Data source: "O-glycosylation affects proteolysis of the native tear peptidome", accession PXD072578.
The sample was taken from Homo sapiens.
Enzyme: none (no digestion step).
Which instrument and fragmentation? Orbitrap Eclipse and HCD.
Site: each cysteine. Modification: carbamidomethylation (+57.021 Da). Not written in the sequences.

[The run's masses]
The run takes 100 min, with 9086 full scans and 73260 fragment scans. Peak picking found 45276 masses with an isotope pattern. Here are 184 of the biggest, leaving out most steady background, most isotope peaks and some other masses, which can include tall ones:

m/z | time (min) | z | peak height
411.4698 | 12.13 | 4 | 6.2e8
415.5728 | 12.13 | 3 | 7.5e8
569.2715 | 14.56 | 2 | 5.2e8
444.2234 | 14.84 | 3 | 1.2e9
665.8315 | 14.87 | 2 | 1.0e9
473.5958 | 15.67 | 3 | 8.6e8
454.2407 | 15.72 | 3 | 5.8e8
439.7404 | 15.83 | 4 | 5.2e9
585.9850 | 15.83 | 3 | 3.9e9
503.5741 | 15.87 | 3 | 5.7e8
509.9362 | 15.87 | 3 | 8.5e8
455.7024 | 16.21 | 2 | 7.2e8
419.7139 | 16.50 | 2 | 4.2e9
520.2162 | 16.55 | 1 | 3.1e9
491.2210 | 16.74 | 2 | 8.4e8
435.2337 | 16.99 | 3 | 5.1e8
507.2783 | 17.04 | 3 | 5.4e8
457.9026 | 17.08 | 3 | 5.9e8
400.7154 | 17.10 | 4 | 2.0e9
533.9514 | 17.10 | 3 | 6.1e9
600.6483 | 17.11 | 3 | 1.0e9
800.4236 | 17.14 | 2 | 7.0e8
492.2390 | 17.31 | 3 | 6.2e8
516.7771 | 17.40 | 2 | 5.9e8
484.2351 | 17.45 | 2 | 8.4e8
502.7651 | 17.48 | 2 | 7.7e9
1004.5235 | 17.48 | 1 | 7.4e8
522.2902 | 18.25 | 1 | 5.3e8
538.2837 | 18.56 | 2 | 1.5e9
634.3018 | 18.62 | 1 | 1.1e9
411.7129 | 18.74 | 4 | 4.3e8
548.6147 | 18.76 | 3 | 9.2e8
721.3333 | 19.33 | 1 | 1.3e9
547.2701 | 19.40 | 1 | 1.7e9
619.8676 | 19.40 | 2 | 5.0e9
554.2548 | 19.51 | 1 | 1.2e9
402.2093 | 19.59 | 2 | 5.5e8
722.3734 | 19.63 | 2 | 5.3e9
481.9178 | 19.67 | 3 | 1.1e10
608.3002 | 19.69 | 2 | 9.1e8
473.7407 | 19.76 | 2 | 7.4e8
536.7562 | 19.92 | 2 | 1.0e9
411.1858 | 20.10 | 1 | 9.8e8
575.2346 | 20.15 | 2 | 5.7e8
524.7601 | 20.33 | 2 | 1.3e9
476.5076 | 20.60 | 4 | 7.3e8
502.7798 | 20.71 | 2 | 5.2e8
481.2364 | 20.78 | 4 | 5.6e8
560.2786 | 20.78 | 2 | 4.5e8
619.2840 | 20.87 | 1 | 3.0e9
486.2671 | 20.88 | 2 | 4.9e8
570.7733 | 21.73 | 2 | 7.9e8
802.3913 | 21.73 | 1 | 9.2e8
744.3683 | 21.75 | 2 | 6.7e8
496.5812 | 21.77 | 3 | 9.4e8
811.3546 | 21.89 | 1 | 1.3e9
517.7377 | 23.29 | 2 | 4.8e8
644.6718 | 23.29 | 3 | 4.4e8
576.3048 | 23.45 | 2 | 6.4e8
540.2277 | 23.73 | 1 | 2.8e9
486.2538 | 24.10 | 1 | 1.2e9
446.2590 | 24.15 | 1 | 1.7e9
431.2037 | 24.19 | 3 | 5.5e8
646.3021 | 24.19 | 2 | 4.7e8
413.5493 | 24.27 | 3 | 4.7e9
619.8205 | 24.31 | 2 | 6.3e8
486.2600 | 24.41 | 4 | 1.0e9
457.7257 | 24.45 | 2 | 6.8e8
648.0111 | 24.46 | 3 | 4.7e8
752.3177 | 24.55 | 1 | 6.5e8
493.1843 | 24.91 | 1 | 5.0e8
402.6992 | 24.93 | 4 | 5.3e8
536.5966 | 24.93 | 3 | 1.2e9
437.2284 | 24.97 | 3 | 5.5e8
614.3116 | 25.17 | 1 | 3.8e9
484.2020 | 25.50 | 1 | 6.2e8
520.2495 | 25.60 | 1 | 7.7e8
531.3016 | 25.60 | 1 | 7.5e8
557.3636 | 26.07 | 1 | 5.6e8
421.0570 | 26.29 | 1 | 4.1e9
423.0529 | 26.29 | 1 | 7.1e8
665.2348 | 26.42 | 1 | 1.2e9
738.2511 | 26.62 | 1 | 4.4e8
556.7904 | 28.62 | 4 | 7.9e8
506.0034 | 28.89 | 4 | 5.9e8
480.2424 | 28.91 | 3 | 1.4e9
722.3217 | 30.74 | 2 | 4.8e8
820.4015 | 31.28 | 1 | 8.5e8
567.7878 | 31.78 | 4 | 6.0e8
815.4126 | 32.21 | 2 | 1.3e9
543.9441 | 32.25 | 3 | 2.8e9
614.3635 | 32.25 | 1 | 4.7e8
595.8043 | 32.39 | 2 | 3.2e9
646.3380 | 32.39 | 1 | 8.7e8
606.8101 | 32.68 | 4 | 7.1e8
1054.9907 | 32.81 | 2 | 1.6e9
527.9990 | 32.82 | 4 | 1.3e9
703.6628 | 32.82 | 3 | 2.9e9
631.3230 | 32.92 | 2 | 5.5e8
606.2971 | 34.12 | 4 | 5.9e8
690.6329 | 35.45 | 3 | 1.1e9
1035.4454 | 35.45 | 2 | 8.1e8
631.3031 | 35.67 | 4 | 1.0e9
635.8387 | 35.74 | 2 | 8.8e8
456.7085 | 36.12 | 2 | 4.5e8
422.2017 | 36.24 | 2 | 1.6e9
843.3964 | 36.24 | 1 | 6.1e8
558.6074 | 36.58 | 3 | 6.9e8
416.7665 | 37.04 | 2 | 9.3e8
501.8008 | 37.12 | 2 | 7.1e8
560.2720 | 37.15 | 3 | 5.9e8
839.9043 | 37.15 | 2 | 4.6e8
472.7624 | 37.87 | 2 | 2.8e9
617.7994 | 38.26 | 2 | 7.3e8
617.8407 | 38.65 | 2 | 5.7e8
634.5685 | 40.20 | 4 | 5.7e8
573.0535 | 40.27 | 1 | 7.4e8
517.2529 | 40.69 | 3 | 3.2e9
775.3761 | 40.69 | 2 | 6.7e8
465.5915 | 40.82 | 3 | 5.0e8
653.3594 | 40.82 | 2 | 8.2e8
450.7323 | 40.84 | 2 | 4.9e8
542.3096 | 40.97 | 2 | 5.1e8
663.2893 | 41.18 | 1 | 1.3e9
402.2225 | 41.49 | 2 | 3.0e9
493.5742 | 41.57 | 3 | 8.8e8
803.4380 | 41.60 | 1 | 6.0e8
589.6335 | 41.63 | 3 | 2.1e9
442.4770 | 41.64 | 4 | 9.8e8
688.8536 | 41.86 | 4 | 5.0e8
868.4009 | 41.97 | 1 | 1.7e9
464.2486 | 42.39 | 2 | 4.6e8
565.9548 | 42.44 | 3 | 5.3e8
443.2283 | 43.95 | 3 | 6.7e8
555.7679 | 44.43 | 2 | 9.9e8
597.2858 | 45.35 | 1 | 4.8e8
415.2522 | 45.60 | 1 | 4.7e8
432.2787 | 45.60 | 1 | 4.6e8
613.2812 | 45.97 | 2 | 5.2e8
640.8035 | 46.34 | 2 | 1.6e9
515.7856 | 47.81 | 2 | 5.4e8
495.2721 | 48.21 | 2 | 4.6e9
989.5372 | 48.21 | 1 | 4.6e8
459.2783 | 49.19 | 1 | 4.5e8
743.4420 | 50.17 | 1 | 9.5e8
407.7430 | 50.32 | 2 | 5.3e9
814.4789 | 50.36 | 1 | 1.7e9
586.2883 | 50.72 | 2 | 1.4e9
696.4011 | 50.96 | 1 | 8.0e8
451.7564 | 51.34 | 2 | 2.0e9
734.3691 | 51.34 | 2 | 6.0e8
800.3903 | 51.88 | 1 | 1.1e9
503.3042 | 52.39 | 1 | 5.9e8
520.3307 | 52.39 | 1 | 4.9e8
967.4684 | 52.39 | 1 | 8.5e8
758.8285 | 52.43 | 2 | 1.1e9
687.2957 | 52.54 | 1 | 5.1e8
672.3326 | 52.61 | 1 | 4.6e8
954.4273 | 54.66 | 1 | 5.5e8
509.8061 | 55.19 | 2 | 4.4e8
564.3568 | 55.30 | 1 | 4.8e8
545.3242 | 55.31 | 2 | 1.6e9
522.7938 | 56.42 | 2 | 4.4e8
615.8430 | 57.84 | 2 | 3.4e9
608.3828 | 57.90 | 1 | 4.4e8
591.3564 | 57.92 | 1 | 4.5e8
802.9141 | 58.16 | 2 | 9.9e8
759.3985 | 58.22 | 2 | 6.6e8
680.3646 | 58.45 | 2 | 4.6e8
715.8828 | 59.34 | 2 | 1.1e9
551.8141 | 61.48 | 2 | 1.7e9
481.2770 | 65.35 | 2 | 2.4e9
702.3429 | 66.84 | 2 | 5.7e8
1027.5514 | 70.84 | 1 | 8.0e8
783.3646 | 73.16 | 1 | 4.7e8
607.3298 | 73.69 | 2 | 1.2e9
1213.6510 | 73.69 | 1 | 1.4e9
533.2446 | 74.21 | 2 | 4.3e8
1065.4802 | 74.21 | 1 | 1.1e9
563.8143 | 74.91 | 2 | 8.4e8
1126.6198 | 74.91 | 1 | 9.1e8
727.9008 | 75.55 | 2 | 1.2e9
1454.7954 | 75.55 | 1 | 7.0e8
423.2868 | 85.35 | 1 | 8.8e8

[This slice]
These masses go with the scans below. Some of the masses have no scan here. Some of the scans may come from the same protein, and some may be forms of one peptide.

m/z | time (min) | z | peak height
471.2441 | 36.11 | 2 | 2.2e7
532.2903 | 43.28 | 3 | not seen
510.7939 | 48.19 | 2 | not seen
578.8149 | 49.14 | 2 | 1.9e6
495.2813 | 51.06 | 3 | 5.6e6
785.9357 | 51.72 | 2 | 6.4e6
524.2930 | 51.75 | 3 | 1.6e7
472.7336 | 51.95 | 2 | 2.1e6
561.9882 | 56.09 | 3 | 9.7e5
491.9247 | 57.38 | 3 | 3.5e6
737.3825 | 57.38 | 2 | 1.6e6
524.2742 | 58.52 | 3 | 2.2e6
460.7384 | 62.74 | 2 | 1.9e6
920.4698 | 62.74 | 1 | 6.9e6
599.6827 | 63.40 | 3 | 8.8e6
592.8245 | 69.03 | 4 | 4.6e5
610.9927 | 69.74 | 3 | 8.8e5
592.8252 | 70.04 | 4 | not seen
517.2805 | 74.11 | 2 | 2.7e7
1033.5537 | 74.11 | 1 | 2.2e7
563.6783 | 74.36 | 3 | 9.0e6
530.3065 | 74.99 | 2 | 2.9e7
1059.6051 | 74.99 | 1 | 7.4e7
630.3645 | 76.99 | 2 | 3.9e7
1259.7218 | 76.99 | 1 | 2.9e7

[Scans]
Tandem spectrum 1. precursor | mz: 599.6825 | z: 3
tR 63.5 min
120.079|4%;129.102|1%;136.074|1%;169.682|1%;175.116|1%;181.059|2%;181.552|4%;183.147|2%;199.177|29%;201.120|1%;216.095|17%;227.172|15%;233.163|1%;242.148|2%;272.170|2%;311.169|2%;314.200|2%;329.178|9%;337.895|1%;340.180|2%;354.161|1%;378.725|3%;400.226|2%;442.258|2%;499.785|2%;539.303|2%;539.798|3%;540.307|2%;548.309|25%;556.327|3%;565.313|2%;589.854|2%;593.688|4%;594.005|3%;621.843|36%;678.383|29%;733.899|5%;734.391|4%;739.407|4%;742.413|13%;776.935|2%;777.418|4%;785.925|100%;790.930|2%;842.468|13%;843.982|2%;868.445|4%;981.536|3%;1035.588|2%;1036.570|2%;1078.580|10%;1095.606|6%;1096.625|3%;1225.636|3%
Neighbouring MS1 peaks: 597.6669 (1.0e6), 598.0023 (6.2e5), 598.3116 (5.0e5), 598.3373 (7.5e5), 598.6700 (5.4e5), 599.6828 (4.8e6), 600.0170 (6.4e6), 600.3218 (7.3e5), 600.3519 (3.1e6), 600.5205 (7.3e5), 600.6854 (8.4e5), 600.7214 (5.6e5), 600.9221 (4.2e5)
Explained peaks: immonium F (120.079), y1 (175.116), a2 (199.177), internal LS (201.120), internal SQ (216.095), b2 (227.172), internal QL (242.148), y2 (272.170), internal LSQ-H2O (311.169), b3 (314.200), internal LSQ (329.178), internal PLE (340.180), y6++ (378.725), y3 (400.226), b4 (442.258), y8++ (499.785), y4-NH3 (539.303), y9-NH3++ (539.798), y9++ (548.309), y4 (556.327), precursor-NH3+++ (594.005), y10++ (621.843), y11++ (678.383), y12-NH3++ (733.899), y6-NH3 (739.407), y12++ (742.413), y13-NH3++ (777.418), y13++ (785.925), y14++ (842.468), y7-NH3 (868.445), y8-NH3 (981.536), y9-NH3 (1078.580), y9 (1095.606), y10-NH3 (1225.636)
Ranking:
* ILSQLFPLESIRQPR	0.99
From: Opiorphin prepropeptide (OPRPN, Q99935)

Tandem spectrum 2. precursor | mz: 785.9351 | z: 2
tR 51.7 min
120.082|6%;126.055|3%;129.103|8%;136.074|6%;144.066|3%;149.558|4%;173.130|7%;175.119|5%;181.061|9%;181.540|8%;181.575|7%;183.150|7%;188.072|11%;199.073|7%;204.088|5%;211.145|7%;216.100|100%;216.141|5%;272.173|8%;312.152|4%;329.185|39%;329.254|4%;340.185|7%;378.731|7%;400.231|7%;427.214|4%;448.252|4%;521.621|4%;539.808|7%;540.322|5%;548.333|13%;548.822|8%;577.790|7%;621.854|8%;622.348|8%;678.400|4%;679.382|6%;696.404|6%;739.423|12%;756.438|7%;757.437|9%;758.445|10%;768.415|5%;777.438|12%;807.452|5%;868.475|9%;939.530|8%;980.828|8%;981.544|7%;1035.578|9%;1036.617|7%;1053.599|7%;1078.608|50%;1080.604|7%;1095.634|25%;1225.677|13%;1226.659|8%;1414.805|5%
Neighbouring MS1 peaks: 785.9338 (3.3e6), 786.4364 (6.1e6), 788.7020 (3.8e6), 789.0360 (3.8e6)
Compared with scan 1, the neutral mass is about 226.17 Da lighter. The peaks in common include scan 1's y1, y2, y3, y6++ and y10++.
Explained peaks: immonium F (120.082), y1 (175.119), internal PL-CO (183.150), b2-NH3 (199.073), internal PL (211.145), b2 (216.100), y2 (272.173), b3-NH3 (312.152), b3 (329.185), y6++ (378.731), y3 (400.231), y9-NH3++ (539.808), y10++ (621.854), y11++ (678.400), internal PLESIR (696.404), y6-NH3 (739.423), y6 (756.438), precursor-NH3++ (777.438), y7-NH3 (868.475), y8-NH3 (981.544), y9-NH3 (1078.608), y9 (1095.634), y10-NH3 (1225.677)
Ranking:
* SQLFPLESIRQPR	0.99
From: Opiorphin prepropeptide (OPRPN, Q99935)

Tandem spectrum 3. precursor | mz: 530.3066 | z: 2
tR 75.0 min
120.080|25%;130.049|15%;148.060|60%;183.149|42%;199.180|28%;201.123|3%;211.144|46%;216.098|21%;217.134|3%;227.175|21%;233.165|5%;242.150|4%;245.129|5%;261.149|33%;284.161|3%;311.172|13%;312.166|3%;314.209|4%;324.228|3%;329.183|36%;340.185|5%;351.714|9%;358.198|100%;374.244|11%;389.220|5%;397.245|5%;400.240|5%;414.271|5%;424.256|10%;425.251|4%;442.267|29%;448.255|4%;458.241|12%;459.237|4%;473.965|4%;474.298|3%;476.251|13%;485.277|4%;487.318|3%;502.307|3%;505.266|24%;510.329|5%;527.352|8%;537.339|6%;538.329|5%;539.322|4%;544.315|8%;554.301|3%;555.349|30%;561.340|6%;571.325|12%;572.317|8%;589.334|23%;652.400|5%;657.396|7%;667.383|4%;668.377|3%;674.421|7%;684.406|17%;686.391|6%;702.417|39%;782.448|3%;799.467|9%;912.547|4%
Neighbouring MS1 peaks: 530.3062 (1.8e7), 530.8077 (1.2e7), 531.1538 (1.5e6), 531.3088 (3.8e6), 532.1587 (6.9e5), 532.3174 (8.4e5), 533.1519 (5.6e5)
Compared with scan 1, this peptide measures about 737.43 Da lighter. The peaks in common include scan 1's b2, b3 and b4.
Explained peaks: immonium F (120.080), y1-H2O (130.049), y1 (148.060), internal PL-CO (183.149), a2 (199.180), internal LS (201.123), internal PL (211.144), internal SQ (216.098), internal FP-CO (217.134), b2 (227.175), internal QL (242.150), internal FP (245.129), y2 (261.149), internal LSQ-H2O (311.172), b3 (314.209), internal LSQ (329.183), y3-H2O (340.185), y3 (358.198), internal QLF (389.220), a4 (414.271), b4-H2O (424.256), b4 (442.267), internal SQLF (476.251), y4 (505.266), a5 (527.352), b5-H2O (537.339), b5-NH3 (538.329), b5 (555.349), a6 (674.421), b6-H2O (684.406), b6 (702.417), b7-NH3 (782.448), b7 (799.467), b8 (912.547)
Ranking:
* ILSQLFPLE	0.99
From: Opiorphin prepropeptide (OPRPN, Q99935)

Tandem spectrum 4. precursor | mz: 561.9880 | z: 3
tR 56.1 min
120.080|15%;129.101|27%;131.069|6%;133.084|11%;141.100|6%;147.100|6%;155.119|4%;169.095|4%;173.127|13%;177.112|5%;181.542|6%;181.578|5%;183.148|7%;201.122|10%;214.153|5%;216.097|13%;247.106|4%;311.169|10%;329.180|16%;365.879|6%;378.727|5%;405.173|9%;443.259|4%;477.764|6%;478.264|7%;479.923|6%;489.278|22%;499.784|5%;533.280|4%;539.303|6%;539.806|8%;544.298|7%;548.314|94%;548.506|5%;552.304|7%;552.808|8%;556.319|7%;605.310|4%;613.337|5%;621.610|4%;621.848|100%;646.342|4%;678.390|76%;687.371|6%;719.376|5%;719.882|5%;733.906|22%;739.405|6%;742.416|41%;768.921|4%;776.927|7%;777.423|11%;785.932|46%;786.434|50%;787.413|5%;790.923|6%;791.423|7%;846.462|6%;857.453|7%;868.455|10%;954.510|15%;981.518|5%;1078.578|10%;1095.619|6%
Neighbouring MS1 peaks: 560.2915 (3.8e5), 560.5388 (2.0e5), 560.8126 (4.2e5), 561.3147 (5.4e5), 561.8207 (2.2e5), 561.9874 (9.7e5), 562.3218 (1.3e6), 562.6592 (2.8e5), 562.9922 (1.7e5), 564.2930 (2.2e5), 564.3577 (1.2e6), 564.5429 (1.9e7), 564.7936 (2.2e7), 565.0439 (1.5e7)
Relative to scan 1, this peptide measures about 113.08 Da lighter. Recurring here: scan 1's y6++, y8++, y9, y9++, y10++, y11++, y12++ and y13++. Shifted by that mass: scan 1's b3 to 201.122 (b2 here), b4 to 329.180 (b3 here).
Explained peaks: immonium F (120.080), a2 (173.127), b2 (201.122), internal SQ (216.097), b3-H2O (311.169), b3 (329.180), y6++ (378.727), y8++ (499.784), y4-NH3 (539.303), y9-NH3++ (539.806), y9++ (548.314), y10-NH3++ (613.337), y10++ (621.848), y11++ (678.390), y12-NH3++ (733.906), y12++ (742.416), y13-H2O++ (776.927), y13-NH3++ (777.423), y13++ (785.932), y13++ 13C (786.434), y7-NH3 (868.455), y9 (1095.619)
Ranking:
* LSQLFPLESIRQPR	0.99
From: Opiorphin prepropeptide (OPRPN, Q99935)

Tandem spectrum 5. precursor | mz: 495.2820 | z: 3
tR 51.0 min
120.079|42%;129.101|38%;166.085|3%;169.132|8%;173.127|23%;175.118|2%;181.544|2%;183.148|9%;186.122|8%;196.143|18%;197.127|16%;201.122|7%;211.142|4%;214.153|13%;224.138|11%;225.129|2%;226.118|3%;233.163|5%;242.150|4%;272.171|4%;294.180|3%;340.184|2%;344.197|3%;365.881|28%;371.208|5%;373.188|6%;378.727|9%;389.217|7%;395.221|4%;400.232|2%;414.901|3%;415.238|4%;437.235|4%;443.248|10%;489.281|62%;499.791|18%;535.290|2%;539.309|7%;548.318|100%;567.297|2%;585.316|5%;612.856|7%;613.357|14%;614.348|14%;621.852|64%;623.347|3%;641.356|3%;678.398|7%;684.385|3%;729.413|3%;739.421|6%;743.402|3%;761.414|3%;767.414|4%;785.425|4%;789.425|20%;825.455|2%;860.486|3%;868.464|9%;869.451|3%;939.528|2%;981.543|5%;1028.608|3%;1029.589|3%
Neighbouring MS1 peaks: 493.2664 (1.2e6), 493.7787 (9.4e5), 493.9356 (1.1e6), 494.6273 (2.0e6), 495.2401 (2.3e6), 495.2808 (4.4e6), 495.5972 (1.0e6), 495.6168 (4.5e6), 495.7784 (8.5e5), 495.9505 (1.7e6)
Against scan 2, this peptide measures about 87.03 Da lighter. Shared peaks include scan 2's y1, y2, y3, y6++, y10++ and y11++. Shifted by that mass: that scan's b3 to 242.150 (b2 here).
Explained peaks: immonium F (120.079), internal SI-CO (173.127), y1 (175.118), internal PL-CO (183.148), internal SI (201.122), internal PL (211.142), a2 (214.153), b2-H2O (224.138), internal QP (226.118), b2 (242.150), y2 (272.171), internal PLE (340.184), y9+++ (365.881), b3-H2O (371.208), y6++ (378.727), b3 (389.217), y3 (400.232), y10+++ (414.901), y7++ (443.248), precursor-H2O+++ (489.281), y8++ (499.791), y4-NH3 (539.309), y9++ (548.318), y10++ (621.852), y11++ (678.398), y6-NH3 (739.421), y7-NH3 (868.464), y8-NH3 (981.543)
Ranking:
* QLFPLESIRQPR	0.99
From: Opiorphin prepropeptide (OPRPN, Q99935)

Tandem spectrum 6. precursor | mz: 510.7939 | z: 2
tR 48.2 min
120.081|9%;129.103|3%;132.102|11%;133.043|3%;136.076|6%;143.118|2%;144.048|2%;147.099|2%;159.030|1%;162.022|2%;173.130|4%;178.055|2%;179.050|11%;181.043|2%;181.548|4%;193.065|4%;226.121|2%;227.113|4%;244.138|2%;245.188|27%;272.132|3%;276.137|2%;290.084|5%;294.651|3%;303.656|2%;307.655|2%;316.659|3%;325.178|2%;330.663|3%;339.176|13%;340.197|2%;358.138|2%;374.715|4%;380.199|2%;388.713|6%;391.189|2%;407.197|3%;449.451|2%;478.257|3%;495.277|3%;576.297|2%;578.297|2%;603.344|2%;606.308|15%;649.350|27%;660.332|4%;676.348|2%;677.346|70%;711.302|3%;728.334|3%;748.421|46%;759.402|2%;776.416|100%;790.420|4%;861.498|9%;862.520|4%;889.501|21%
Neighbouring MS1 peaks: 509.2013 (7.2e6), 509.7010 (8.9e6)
Explained peaks: immonium F (120.081), y1 (132.102), b2-NH3 (227.113), y2 (245.188), b5-H2O++ (294.651), b5++ (303.656), b6-NH3++ (330.663), b6++ (339.176), b7-NH3++ (380.199), b7++ (388.713), b5 (606.308), a6 (649.350), b6 (677.346), a7 (748.421), b7 (776.416), b8 (889.501)
Ranking:
* SRFSQAVIL	0.85
* something unlisted	0.15
From: Opiorphin prepropeptide (OPRPN, Q99935)

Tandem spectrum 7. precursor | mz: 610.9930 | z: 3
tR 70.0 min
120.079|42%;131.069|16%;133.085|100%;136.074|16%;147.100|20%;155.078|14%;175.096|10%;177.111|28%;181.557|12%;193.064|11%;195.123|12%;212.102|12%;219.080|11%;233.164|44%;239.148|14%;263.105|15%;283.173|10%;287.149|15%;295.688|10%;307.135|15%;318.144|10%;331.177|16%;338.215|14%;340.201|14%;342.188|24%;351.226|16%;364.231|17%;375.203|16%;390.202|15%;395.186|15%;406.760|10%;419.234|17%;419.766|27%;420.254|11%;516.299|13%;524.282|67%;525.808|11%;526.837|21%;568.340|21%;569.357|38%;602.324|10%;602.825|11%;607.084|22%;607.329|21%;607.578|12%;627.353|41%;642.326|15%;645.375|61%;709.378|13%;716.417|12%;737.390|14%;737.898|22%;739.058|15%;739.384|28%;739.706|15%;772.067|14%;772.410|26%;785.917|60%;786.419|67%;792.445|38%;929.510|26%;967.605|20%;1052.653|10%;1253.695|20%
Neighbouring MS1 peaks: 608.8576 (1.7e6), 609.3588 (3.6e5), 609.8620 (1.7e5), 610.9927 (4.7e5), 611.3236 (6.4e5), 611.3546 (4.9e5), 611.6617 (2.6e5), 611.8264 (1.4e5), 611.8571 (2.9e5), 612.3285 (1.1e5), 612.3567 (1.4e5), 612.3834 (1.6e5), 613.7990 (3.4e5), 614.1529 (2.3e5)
Explained peaks: immonium F (120.079), immonium Y (136.074), a2 (233.164), internal PGY (318.144), b3-H2O (340.201), y13+++ (524.282), y10++ (627.353), b11++ (642.326), y5 (645.375), y12++ (737.390), y12++ 13C (737.898), y13++ (785.917), y13++ 13C (786.419), y6 (792.445), y7 (929.510), y10 (1253.695)
Ranking:
* LFPGYPNLHFPLRPY	0.99
From: Opiorphin prepropeptide (OPRPN, Q99935)

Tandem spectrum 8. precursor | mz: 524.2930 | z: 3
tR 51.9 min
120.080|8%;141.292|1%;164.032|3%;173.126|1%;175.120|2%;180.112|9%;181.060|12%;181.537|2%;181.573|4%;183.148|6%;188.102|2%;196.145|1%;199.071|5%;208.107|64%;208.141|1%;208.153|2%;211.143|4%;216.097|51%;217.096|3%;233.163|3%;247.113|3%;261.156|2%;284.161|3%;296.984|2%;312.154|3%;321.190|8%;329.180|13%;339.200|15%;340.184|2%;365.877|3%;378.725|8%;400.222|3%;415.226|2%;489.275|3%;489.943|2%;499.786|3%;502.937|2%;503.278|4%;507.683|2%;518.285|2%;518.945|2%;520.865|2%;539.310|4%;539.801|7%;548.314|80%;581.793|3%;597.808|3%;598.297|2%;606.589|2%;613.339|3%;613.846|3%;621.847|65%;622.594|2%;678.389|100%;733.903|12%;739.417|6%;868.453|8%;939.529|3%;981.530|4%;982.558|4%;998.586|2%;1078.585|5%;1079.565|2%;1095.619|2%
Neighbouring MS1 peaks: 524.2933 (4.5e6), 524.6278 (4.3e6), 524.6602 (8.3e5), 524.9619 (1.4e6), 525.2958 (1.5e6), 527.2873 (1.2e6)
The same neutral mass as scan 2, in a different charge state and at about the same time. Recurring here: scan 2's b2, b3, y1, y6++, y9, y10++ and y11++.
Explained peaks: immonium F (120.080), y1 (175.120), internal PL-CO (183.148), a2 (188.102), b2-NH3 (199.071), internal PL (211.143), b2 (216.097), internal LF-CO (233.163), internal LF (261.156), b3-NH3 (312.154), b3 (329.180), internal PLE (340.184), y6++ (378.725), y8++ (499.786), precursor-H2O+++ (518.285), y9-NH3++ (539.801), y9++ (548.314), y10-NH3++ (613.339), y10-NH3++ 13C (613.846), y10++ (621.847), y11++ (678.389), y12-NH3++ (733.903), y6-NH3 (739.417), y7-NH3 (868.453), y9-NH3 (1078.585), y9 (1095.619)
Ranking:
* SQLFPLESIRQPR	0.99
From: Opiorphin prepropeptide (OPRPN, Q99935)

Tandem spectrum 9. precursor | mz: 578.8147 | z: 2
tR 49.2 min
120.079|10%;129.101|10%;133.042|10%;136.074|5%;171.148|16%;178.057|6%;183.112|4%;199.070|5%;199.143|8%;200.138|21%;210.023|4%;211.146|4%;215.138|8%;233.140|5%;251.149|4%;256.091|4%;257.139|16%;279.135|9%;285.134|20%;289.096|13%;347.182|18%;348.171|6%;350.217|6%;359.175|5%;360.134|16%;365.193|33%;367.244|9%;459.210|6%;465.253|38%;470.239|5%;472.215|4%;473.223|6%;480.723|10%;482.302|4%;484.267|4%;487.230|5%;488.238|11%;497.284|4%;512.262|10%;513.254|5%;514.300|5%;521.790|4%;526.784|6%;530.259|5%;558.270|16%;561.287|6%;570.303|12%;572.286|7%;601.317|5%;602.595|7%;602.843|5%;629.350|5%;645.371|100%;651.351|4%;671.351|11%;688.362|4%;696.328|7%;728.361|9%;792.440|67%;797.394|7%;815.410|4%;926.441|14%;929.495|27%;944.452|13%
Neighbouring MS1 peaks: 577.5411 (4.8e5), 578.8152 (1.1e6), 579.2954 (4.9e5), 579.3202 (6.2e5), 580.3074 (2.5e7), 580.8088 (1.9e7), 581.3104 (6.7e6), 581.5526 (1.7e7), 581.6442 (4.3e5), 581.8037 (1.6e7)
Against scan 7, the neutral mass is about 674.34 Da lighter. Shared peaks include scan 7's y5, y6 and y7.
Explained peaks: immonium F (120.079), immonium Y (136.074), a2 (200.138), internal PL (211.146), internal LH (251.149), internal HF-CO (257.139), y2 (279.135), internal HF (285.134), b3-H2O (347.182), b3-NH3 (348.171), b3 (365.193), internal PLR (367.244), y7++ (465.253), a4 (484.267), b4 (512.262), y8++ (521.790), precursor-NH3++ (570.303), y5 (645.371), y6 (792.440), y7 (929.495)
Ranking:
* NLHFPLRPY	0.99
From: Opiorphin prepropeptide (OPRPN, Q99935)

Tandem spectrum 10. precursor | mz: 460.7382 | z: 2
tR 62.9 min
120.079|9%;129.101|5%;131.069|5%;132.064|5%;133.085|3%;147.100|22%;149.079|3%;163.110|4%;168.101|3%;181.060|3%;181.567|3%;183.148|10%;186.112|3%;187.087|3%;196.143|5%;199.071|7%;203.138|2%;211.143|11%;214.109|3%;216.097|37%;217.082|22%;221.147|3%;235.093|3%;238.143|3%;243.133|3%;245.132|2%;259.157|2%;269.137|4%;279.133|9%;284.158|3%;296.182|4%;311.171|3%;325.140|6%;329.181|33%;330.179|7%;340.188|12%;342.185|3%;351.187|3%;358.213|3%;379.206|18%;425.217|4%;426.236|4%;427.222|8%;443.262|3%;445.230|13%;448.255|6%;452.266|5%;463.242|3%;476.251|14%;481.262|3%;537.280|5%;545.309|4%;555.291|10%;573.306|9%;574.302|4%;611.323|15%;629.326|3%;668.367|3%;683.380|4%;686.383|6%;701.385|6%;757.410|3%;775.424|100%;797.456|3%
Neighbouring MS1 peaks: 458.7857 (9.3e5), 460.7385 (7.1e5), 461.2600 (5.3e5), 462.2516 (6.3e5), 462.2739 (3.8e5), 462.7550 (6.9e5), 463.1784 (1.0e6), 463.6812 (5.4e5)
Against scan 2, this peptide measures about 650.39 Da lighter. Shared peaks include scan 2's b2 and b3. Shifted by that mass: scan 2's y9 to 445.230 (y4 here).
Explained peaks: immonium F (120.079), b2-NH3 (199.071), b2 (216.097), y2-H2O (217.082), y2 (235.093), b3-H2O (311.171), b3 (329.181), internal PLE (340.188), internal LFP (358.213), y4-H2O (427.222), y4 (445.230), a4 (448.255), b4 (476.251), a5 (545.309), b5-H2O (555.291), b5 (573.306), b6-H2O (668.367), b6 (686.383)
Ranking:
* SQLFPLES	0.90
From: Opiorphin prepropeptide (OPRPN, Q99935)

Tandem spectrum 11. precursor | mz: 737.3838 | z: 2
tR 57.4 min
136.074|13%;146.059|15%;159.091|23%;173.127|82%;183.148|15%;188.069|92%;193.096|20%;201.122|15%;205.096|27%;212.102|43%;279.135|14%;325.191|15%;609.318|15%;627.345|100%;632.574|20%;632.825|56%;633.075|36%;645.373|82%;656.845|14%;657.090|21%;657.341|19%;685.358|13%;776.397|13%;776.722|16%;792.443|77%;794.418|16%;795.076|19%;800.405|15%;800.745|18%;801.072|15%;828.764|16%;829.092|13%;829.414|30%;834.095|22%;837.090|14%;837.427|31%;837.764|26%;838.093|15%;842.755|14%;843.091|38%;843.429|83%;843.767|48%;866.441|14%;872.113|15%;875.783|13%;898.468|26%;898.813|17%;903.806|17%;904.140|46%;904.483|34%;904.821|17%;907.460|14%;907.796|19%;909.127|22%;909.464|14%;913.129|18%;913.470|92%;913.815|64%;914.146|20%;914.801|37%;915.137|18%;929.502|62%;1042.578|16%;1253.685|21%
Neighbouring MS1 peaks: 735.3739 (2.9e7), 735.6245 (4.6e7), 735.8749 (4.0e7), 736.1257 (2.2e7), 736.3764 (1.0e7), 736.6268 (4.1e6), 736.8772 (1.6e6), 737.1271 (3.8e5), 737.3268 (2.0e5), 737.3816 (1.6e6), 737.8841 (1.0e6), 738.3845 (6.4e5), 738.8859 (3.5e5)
Relative to scan 9, this peptide measures about 317.14 Da heavier. Shared peaks include that scan's y2, y5, y6 and y7.
Explained peaks: immonium Y (136.074), a2 (193.096), y2 (279.135), internal PNLHF (609.318), y10++ (627.345), y5 (645.373), y6 (792.443), y7 (929.502), y8 (1042.578), y10 (1253.685)
Ranking:
* GYPNLHFPLRPY	0.99
From: Opiorphin prepropeptide (OPRPN, Q99935)

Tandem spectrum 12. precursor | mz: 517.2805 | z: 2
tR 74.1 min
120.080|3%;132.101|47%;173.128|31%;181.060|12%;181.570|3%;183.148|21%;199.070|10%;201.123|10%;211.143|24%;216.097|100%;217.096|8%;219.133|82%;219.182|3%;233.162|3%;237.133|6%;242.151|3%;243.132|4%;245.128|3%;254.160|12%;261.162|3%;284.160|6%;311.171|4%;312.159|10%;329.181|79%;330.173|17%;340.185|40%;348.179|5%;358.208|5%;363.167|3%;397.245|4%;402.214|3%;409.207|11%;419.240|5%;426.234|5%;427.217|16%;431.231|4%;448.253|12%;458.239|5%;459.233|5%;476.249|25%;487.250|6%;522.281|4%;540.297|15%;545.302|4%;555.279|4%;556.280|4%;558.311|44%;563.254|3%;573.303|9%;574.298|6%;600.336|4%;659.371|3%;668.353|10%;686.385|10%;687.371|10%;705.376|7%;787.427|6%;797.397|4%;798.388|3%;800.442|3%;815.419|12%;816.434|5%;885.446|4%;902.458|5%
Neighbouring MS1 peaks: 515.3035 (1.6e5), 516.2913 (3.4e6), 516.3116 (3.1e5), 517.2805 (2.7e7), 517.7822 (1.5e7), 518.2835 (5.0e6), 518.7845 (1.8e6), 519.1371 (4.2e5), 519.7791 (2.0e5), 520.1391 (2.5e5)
Compared with scan 10, this peptide measures about 113.08 Da heavier. The peaks in common include scan 10's b2, b3, b4, b5 and b6. Moved by the same mass: that scan's y2 to 348.179 (y3 here), y4 to 558.311 (y5 here).
Explained peaks: immonium F (120.080), y1 (132.101), internal PL-CO (183.148), b2-NH3 (199.070), y2-H2O (201.123), internal PL (211.143), b2 (216.097), y2 (219.133), internal QL (242.151), internal LE (243.132), internal FP (245.128), b3-H2O (311.171), b3 (329.181), internal PLE (340.185), y3 (348.179), internal PLES (427.217), a4 (448.253), b4-H2O (458.239), b4 (476.249), internal FPLE (487.250), y5-H2O (540.297), a5 (545.302), b5-NH3 (556.280), y5 (558.311), b5 (573.303), b6 (686.385), y6-H2O (687.371), y6 (705.376), b8 (902.458)
Ranking:
* SQLFPLESI	0.99
From: Opiorphin prepropeptide (OPRPN, Q99935)

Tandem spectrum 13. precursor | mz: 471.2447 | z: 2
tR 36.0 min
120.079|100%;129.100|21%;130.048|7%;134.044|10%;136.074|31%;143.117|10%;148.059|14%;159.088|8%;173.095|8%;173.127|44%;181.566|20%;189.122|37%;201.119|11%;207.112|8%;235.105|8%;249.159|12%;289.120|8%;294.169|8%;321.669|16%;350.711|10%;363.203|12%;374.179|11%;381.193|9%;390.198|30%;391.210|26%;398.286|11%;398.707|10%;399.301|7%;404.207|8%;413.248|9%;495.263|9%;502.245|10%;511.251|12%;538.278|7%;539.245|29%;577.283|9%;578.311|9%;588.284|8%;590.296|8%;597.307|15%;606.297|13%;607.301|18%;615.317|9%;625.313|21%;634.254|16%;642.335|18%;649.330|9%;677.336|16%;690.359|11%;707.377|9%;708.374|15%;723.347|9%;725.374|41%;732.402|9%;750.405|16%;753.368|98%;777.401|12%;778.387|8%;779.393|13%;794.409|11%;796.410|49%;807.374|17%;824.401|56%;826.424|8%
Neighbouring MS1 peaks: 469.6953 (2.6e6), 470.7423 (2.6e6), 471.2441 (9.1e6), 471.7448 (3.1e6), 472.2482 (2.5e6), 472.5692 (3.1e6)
Explained peaks: immonium F (120.079), y2 (189.122), a2 (207.112), b2 (235.105), b3-NH3 (374.179), b3 (391.210), y4 (404.207), b4 (538.278), a5 (597.307), b5-H2O (607.301), b5 (625.313), y6-NH3 (690.359), y6 (707.377), a6 (725.374), b6 (753.368), y7-NH3 (777.401), y7 (794.409), a7 (796.410), b7-NH3 (807.374), b7 (824.401)
Ranking:
* FSRFSQAV	0.99
From: Opiorphin prepropeptide (OPRPN, Q99935)

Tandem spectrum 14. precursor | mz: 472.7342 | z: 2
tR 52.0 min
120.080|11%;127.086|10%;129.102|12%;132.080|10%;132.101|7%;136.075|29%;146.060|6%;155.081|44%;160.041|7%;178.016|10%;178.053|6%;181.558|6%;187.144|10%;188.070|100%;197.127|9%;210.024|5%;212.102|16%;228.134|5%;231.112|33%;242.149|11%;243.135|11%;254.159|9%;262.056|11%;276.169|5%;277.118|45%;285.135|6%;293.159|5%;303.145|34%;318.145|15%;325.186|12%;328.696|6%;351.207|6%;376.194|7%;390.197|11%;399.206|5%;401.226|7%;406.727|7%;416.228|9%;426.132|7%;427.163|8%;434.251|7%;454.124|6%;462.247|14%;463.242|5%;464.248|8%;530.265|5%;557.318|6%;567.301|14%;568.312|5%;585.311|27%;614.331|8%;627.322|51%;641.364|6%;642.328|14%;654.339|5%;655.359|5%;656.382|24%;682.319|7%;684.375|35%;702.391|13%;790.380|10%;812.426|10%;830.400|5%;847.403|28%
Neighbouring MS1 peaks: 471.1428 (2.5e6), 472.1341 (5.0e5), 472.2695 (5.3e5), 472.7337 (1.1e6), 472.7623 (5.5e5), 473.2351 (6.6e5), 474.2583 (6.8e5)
Explained peaks: immonium F (120.080), a2 (127.086), immonium Y (136.075), b2 (155.081), y2-H2O (285.135), y2 (303.145), b3 (318.145), internal PNL (325.186), b7++ (390.197), y3 (416.228), internal PNLH (462.247), y4 (530.265), a6 (614.331), y5 (627.322), b6 (642.328), y6 (790.380), y7 (847.403)
Ranking:
* PGYPNLHF	0.99
From: Opiorphin prepropeptide (OPRPN, Q99935)

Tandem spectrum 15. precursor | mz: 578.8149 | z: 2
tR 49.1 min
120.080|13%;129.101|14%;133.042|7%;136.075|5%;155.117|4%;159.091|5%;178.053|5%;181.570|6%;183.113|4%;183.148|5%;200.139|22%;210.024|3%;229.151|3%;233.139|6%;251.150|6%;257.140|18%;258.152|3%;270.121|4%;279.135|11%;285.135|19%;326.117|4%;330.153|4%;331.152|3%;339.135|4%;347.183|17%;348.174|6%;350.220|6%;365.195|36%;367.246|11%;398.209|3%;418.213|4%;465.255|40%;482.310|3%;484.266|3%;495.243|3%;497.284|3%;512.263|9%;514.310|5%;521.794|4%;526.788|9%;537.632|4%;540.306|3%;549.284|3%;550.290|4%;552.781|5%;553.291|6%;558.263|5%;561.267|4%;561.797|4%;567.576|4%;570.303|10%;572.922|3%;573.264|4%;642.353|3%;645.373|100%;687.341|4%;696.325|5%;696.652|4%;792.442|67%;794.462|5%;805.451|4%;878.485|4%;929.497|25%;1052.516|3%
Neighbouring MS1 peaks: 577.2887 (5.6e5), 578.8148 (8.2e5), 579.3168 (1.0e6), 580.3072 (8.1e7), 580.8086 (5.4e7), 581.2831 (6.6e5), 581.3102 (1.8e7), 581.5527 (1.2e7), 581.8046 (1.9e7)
Same precursor as scan 9 and at about the same time. Shared peaks include that scan's b3, b4, y2, y5, y6, y7, y7++ and y8++.
Explained peaks: immonium F (120.080), immonium Y (136.075), a2 (200.139), internal LH (251.150), internal HF-CO (257.140), y2 (279.135), internal HF (285.135), b3-H2O (347.183), b3 (365.195), internal PLR (367.246), y3-NH3 (418.213), y7++ (465.255), a4 (484.266), b4 (512.263), y8++ (521.794), precursor-NH3++ (570.303), y5 (645.373), y6 (792.442), y7 (929.497)
Ranking:
* NLHFPLRPY	0.99
From: Opiorphin prepropeptide (OPRPN, Q99935)

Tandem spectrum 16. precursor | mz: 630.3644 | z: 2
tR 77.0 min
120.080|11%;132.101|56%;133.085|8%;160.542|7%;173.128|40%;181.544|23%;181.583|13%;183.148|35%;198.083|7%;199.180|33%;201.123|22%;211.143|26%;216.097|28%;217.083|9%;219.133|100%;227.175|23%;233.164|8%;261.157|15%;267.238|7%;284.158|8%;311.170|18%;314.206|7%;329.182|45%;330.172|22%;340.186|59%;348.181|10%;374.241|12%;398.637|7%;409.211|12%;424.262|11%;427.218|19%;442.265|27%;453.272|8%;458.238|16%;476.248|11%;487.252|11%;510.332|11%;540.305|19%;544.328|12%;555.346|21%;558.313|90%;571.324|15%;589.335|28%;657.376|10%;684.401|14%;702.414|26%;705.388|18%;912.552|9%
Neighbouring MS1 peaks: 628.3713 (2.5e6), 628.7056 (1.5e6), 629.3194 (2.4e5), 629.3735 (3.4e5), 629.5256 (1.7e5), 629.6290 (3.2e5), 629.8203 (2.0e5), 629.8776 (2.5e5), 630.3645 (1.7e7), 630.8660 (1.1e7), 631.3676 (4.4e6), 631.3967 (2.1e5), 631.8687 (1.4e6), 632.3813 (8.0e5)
Against scan 3, the neutral mass is about 200.12 Da heavier. Recurring here: that scan's b2, b3, b4, b5, b6 and b8. Moved by the same mass: scan 3's y1 to 348.181 (y3 here), y3 to 558.313 (y5 here), y4 to 705.388 (y6 here).
Explained peaks: immonium F (120.080), y1 (132.101), internal PL-CO (183.148), a2 (199.180), y2-H2O (201.123), internal PL (211.143), internal SQ (216.097), internal ES (217.083), y2 (219.133), b2 (227.175), internal LF-CO (233.164), internal LF (261.157), internal LSQ-H2O (311.170), b3 (314.206), internal LSQ (329.182), y3-H2O (330.172), internal PLE (340.186), y3 (348.181), b4-H2O (424.262), internal PLES (427.218), b4 (442.265), internal SQLF (476.248), internal FPLE (487.252), y5-H2O (540.305), b5 (555.346), y5 (558.313), b6-H2O (684.401), b6 (702.414), y6 (705.388), b8 (912.552)
Ranking:
* ILSQLFPLESI	0.99
From: Opiorphin prepropeptide (OPRPN, Q99935)

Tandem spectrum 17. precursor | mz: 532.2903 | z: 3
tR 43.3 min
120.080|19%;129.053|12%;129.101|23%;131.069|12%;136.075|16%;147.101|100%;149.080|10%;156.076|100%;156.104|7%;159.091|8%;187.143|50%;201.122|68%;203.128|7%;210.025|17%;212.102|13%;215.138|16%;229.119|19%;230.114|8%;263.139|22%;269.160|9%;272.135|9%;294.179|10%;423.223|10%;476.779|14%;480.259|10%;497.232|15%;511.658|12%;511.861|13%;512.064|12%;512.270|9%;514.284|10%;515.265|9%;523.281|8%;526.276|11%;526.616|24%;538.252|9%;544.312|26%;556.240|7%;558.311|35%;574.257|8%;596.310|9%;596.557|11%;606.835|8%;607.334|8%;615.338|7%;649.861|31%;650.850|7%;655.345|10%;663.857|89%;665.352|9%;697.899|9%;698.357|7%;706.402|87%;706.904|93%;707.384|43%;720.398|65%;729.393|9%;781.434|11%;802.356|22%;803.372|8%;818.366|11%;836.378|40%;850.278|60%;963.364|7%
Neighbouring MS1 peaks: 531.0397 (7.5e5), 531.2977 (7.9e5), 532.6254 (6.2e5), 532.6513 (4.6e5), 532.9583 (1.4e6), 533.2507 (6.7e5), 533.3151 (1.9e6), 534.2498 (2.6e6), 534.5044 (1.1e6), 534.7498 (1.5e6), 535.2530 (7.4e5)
Explained peaks: immonium F (120.080), immonium Y (136.075), y1 (156.076), y2 (269.160), b8++ (476.779), y4 (480.259), precursor-NH3+++ (526.616), b9++ (558.311), b10++ (606.835), y10++ (607.334), b11-NH3++ (655.345), b11++ (663.857), b12++ (720.398), b6-NH3 (781.434)
Ranking:
* RQPRLFPGYPNLH	0.99
From: Opiorphin prepropeptide (OPRPN, Q99935)

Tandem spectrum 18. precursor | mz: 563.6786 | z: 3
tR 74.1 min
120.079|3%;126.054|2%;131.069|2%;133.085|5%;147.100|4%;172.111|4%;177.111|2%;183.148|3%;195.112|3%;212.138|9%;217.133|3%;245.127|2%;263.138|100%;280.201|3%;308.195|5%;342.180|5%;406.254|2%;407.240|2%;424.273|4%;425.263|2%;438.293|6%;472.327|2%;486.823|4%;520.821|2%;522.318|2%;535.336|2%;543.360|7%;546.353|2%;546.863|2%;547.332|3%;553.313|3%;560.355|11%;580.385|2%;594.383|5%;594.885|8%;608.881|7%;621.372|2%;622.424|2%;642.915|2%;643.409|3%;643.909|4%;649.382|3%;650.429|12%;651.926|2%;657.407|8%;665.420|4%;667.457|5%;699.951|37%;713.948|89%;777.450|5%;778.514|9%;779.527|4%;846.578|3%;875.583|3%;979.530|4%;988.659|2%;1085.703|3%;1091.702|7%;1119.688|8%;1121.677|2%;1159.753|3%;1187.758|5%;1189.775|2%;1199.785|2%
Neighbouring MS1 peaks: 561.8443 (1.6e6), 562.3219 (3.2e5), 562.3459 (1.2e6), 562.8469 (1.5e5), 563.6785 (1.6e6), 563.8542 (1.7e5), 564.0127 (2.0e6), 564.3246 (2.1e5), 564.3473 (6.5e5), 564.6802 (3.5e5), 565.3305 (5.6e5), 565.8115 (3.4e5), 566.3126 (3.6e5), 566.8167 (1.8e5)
Explained peaks: immonium F (120.079), internal PP (195.112), y2-H2O (245.127), y2 (263.138), internal PPI (308.195), internal PPF (342.180), b4-H2O (406.254), b4-NH3 (407.240), b8++ (438.293), b9++ (486.823), b10++ (560.355), b11++ (608.881), b6 (650.429), b12++ (657.407), b13++ (713.948), b8 (875.583), a10 (1091.702), b10 (1119.688)
Ranking:
* GPIRILKPPFPPIPF	0.99
From: Opiorphin prepropeptide (OPRPN, Q99935)

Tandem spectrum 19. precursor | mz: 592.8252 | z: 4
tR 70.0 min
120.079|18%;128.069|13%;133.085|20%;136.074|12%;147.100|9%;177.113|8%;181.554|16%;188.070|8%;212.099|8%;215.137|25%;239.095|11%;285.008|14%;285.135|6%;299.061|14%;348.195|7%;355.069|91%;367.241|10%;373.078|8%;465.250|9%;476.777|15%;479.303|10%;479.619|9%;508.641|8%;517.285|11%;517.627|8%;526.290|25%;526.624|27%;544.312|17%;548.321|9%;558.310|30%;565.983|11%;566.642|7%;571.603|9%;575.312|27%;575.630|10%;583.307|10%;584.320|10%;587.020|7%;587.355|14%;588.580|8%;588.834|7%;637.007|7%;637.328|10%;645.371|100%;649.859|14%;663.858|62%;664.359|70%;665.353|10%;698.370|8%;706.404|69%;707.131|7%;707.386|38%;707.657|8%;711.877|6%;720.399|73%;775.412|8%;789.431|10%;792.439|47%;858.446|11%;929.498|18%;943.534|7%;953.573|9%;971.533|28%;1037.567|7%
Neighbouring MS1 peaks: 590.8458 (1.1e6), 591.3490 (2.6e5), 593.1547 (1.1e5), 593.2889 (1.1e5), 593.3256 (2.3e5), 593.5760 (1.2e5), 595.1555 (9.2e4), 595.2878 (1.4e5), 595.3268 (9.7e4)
Relative to scan 7, the neutral mass is about 537.31 Da heavier. Recurring here: that scan's y5, y6 and y7.
Explained peaks: immonium F (120.079), immonium Y (136.074), y8+++ (348.195), y7++ (465.250), b8++ (476.777), b13+++ (526.290), b13+++ 13C (526.624), y4 (548.321), b9++ (558.310), b14+++ (575.312), y5 (645.371), b11++ (663.858), b11++ 13C (664.359), b12-NH3++ (711.877), b12++ (720.399), y6-NH3 (775.412), y6 (792.439), y7 (929.498)
Ranking:
* RQPRLFPGYPNLHFPLRPY	0.90
From: Opiorphin prepropeptide (OPRPN, Q99935)

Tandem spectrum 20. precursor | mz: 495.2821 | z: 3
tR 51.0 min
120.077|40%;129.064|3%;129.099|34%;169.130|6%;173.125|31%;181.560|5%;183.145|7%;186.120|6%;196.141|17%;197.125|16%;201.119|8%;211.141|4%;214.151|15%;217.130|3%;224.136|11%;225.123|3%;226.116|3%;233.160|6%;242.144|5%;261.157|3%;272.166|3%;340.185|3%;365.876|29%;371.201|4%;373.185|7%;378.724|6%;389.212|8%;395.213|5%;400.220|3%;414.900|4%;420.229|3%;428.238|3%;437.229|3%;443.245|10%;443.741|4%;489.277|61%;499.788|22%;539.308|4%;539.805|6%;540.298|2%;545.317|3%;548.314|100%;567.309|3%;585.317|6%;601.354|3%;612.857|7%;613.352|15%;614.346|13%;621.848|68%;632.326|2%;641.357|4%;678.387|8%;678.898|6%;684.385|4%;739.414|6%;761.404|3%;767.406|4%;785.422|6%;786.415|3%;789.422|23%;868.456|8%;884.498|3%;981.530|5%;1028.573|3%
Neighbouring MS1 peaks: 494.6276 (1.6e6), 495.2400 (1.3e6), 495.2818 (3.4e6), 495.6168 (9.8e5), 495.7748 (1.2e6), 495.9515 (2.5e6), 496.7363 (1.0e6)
The same precursor as scan 5 and at about the same time. Shared peaks include scan 5's y6++, y7++, y8++, y9++, y9+++, y10++, y10+++ and y11++.
Explained peaks: immonium F (120.077), internal PL (211.141), a2 (214.151), b2-H2O (224.136), b2-NH3 (225.123), internal QP (226.116), b2 (242.144), internal LF (261.157), y2 (272.166), internal PLE (340.185), y9+++ (365.876), b3-H2O (371.201), y6++ (378.724), b3 (389.212), y3 (400.220), y10+++ (414.900), y7++ (443.245), precursor-H2O+++ (489.277), y8++ (499.788), y4-NH3 (539.308), y9-NH3++ (539.805), internal PLESI (540.298), y9++ (548.314), y10++ (621.848), y11++ (678.387), y6-NH3 (739.414), y7-NH3 (868.456), y8-NH3 (981.530)
Ranking:
* QLFPLESIRQPR	0.99
From: Opiorphin prepropeptide (OPRPN, Q99935)

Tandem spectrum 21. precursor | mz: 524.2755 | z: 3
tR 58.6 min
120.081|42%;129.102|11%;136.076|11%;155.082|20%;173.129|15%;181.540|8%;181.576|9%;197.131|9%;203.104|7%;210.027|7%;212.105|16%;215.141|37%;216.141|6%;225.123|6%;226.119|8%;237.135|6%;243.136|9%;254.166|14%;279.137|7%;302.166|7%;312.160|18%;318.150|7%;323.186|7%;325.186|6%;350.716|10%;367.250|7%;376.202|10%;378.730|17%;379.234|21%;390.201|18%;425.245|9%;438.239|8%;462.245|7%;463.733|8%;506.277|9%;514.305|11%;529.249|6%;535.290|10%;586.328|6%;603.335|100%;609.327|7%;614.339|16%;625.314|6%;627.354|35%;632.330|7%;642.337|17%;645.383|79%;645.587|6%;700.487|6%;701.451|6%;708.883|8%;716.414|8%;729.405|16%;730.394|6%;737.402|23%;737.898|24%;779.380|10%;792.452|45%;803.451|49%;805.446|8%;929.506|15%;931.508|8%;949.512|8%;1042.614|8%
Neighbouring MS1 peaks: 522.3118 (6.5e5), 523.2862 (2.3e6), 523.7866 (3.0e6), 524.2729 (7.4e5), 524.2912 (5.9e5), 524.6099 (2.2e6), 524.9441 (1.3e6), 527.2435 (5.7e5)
Compared with scan 11, this peptide measures about 97.05 Da heavier. Shared peaks include scan 11's y2, y5, y6, y7 and y10++.
Explained peaks: immonium F (120.081), immonium Y (136.076), b2 (155.082), y2 (279.137), b3 (318.150), y5++ (323.186), internal PLR (367.250), b7++ (390.201), b8++ (463.733), b5 (529.249), a6 (614.339), b6-NH3 (625.314), y10++ (627.354), b6 (642.337), y5 (645.383), y11++ (708.883), y12++ (737.402), y12++ 13C (737.898), b7 (779.380), y6 (792.452), y7 (929.506), y8 (1042.614)
Ranking:
* PGYPNLHFPLRPY	0.99
From: Opiorphin prepropeptide (OPRPN, Q99935)

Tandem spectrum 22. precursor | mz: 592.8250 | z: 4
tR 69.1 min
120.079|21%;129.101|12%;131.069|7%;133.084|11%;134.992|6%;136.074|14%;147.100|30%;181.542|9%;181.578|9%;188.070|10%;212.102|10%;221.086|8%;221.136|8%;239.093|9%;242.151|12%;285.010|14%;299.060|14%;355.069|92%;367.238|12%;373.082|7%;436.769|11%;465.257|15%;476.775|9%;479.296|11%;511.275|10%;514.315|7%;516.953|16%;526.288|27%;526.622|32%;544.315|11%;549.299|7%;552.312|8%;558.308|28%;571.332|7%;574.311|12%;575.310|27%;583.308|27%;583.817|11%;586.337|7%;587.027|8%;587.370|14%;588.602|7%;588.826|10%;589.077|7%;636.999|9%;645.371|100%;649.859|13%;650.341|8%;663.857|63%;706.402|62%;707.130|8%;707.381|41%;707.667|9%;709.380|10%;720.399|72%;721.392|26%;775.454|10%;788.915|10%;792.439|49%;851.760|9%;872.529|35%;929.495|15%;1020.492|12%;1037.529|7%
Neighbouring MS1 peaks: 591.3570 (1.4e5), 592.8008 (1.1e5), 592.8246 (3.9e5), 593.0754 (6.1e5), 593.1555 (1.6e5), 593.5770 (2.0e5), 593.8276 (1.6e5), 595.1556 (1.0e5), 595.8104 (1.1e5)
The same precursor as scan 19. Recurring here: that scan's b11++, b12++, b13+++, b14+++, y5, y6, y7 and y7++.
Explained peaks: immonium F (120.079), immonium Y (136.074), y7++ (465.257), b8++ (476.775), internal PRLF (514.315), b13+++ (526.288), b13+++ 13C (526.622), b9-H2O++ (549.299), b9++ (558.308), b14+++ (575.310), y5 (645.371), b11++ (663.857), b12++ (720.399), y6 (792.439), y7 (929.495)
Ranking:
* RQPRLFPGYPNLHFPLRPY	0.90
From: Opiorphin prepropeptide (OPRPN, Q99935)

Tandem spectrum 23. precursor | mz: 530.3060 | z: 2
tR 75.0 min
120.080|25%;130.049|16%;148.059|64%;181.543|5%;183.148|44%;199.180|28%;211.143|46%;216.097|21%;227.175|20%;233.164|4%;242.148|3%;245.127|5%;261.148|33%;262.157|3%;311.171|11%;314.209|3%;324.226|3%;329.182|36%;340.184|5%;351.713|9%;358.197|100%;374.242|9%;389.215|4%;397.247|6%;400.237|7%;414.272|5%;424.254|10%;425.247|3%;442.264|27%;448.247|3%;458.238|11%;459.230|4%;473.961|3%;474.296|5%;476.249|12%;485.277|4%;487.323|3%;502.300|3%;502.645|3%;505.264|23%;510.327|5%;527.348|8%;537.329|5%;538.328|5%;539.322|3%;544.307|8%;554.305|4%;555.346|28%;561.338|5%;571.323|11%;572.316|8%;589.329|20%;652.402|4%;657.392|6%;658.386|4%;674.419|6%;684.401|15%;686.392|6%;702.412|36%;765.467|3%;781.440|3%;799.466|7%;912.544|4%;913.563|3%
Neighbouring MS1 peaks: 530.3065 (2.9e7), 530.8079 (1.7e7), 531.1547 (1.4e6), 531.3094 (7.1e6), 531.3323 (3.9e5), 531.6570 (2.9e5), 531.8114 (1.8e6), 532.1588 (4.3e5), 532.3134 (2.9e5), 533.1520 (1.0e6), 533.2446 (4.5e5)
The same precursor as scan 3 and at about the same time. Shared peaks include that scan's b5, b6, b7, b8, y1, y2, y3 and y4.
Explained peaks: immonium F (120.080), y1-H2O (130.049), y1 (148.059), internal PL-CO (183.148), a2 (199.180), internal PL (211.143), internal SQ (216.097), b2 (227.175), internal QL (242.148), internal FP (245.127), y2 (261.148), internal LSQ-H2O (311.171), b3 (314.209), internal LSQ (329.182), y3-H2O (340.184), y3 (358.197), internal QLF (389.215), b4-H2O (424.254), b4 (442.264), internal SQLF (476.249), y4 (505.264), a5 (527.348), b5-H2O (537.329), b5-NH3 (538.328), b5 (555.346), a6 (674.419), b6-H2O (684.401), b6 (702.412), b7 (799.466), b8 (912.544)
Ranking:
* ILSQLFPLE	0.99
From: Opiorphin prepropeptide (OPRPN, Q99935)

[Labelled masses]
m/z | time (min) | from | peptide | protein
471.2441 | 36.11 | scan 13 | FSRFSQAV | OPRPN
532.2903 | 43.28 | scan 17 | RQPRLFPGYPNLH | OPRPN
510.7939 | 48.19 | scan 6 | SRFSQAVIL | OPRPN
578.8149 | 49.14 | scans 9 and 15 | NLHFPLRPY | OPRPN
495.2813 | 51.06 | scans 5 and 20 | QLFPLESIRQPR | OPRPN
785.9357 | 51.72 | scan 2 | SQLFPLESIRQPR | OPRPN
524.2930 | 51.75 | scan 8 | SQLFPLESIRQPR | OPRPN
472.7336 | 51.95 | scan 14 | PGYPNLHF | OPRPN
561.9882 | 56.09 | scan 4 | LSQLFPLESIRQPR | OPRPN
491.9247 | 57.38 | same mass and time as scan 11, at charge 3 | GYPNLHFPLRPY | OPRPN
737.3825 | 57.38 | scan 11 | GYPNLHFPLRPY | OPRPN
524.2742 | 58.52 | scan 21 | PGYPNLHFPLRPY | OPRPN
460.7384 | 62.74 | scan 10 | SQLFPLES | OPRPN
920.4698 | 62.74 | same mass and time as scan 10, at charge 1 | SQLFPLES | OPRPN
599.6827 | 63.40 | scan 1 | ILSQLFPLESIRQPR | OPRPN
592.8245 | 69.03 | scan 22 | RQPRLFPGYPNLHFPLRPY | OPRPN
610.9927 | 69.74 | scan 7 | LFPGYPNLHFPLRPY | OPRPN
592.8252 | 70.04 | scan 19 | RQPRLFPGYPNLHFPLRPY | OPRPN
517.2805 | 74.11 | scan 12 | SQLFPLESI | OPRPN
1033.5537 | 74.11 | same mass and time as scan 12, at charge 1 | SQLFPLESI | OPRPN
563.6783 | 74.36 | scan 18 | GPIRILKPPFPPIPF | OPRPN
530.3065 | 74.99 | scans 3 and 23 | ILSQLFPLE | OPRPN
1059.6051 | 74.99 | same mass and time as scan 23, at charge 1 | ILSQLFPLE | OPRPN
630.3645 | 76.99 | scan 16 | ILSQLFPLESI | OPRPN
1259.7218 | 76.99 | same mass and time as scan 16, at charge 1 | ILSQLFPLESI | OPRPN

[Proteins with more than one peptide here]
- Scans 1, 2, 3, 4, 5, 6, 7, 8, 9, 10, 11, 12, 13, 14, 15, 16, 17, 18, 19, 20, 21, 22 and 23: 18 peptides of Opiorphin prepropeptide (OPRPN, Q99935). These scans cover residues 75-112 and 115-129 of its 248 residues.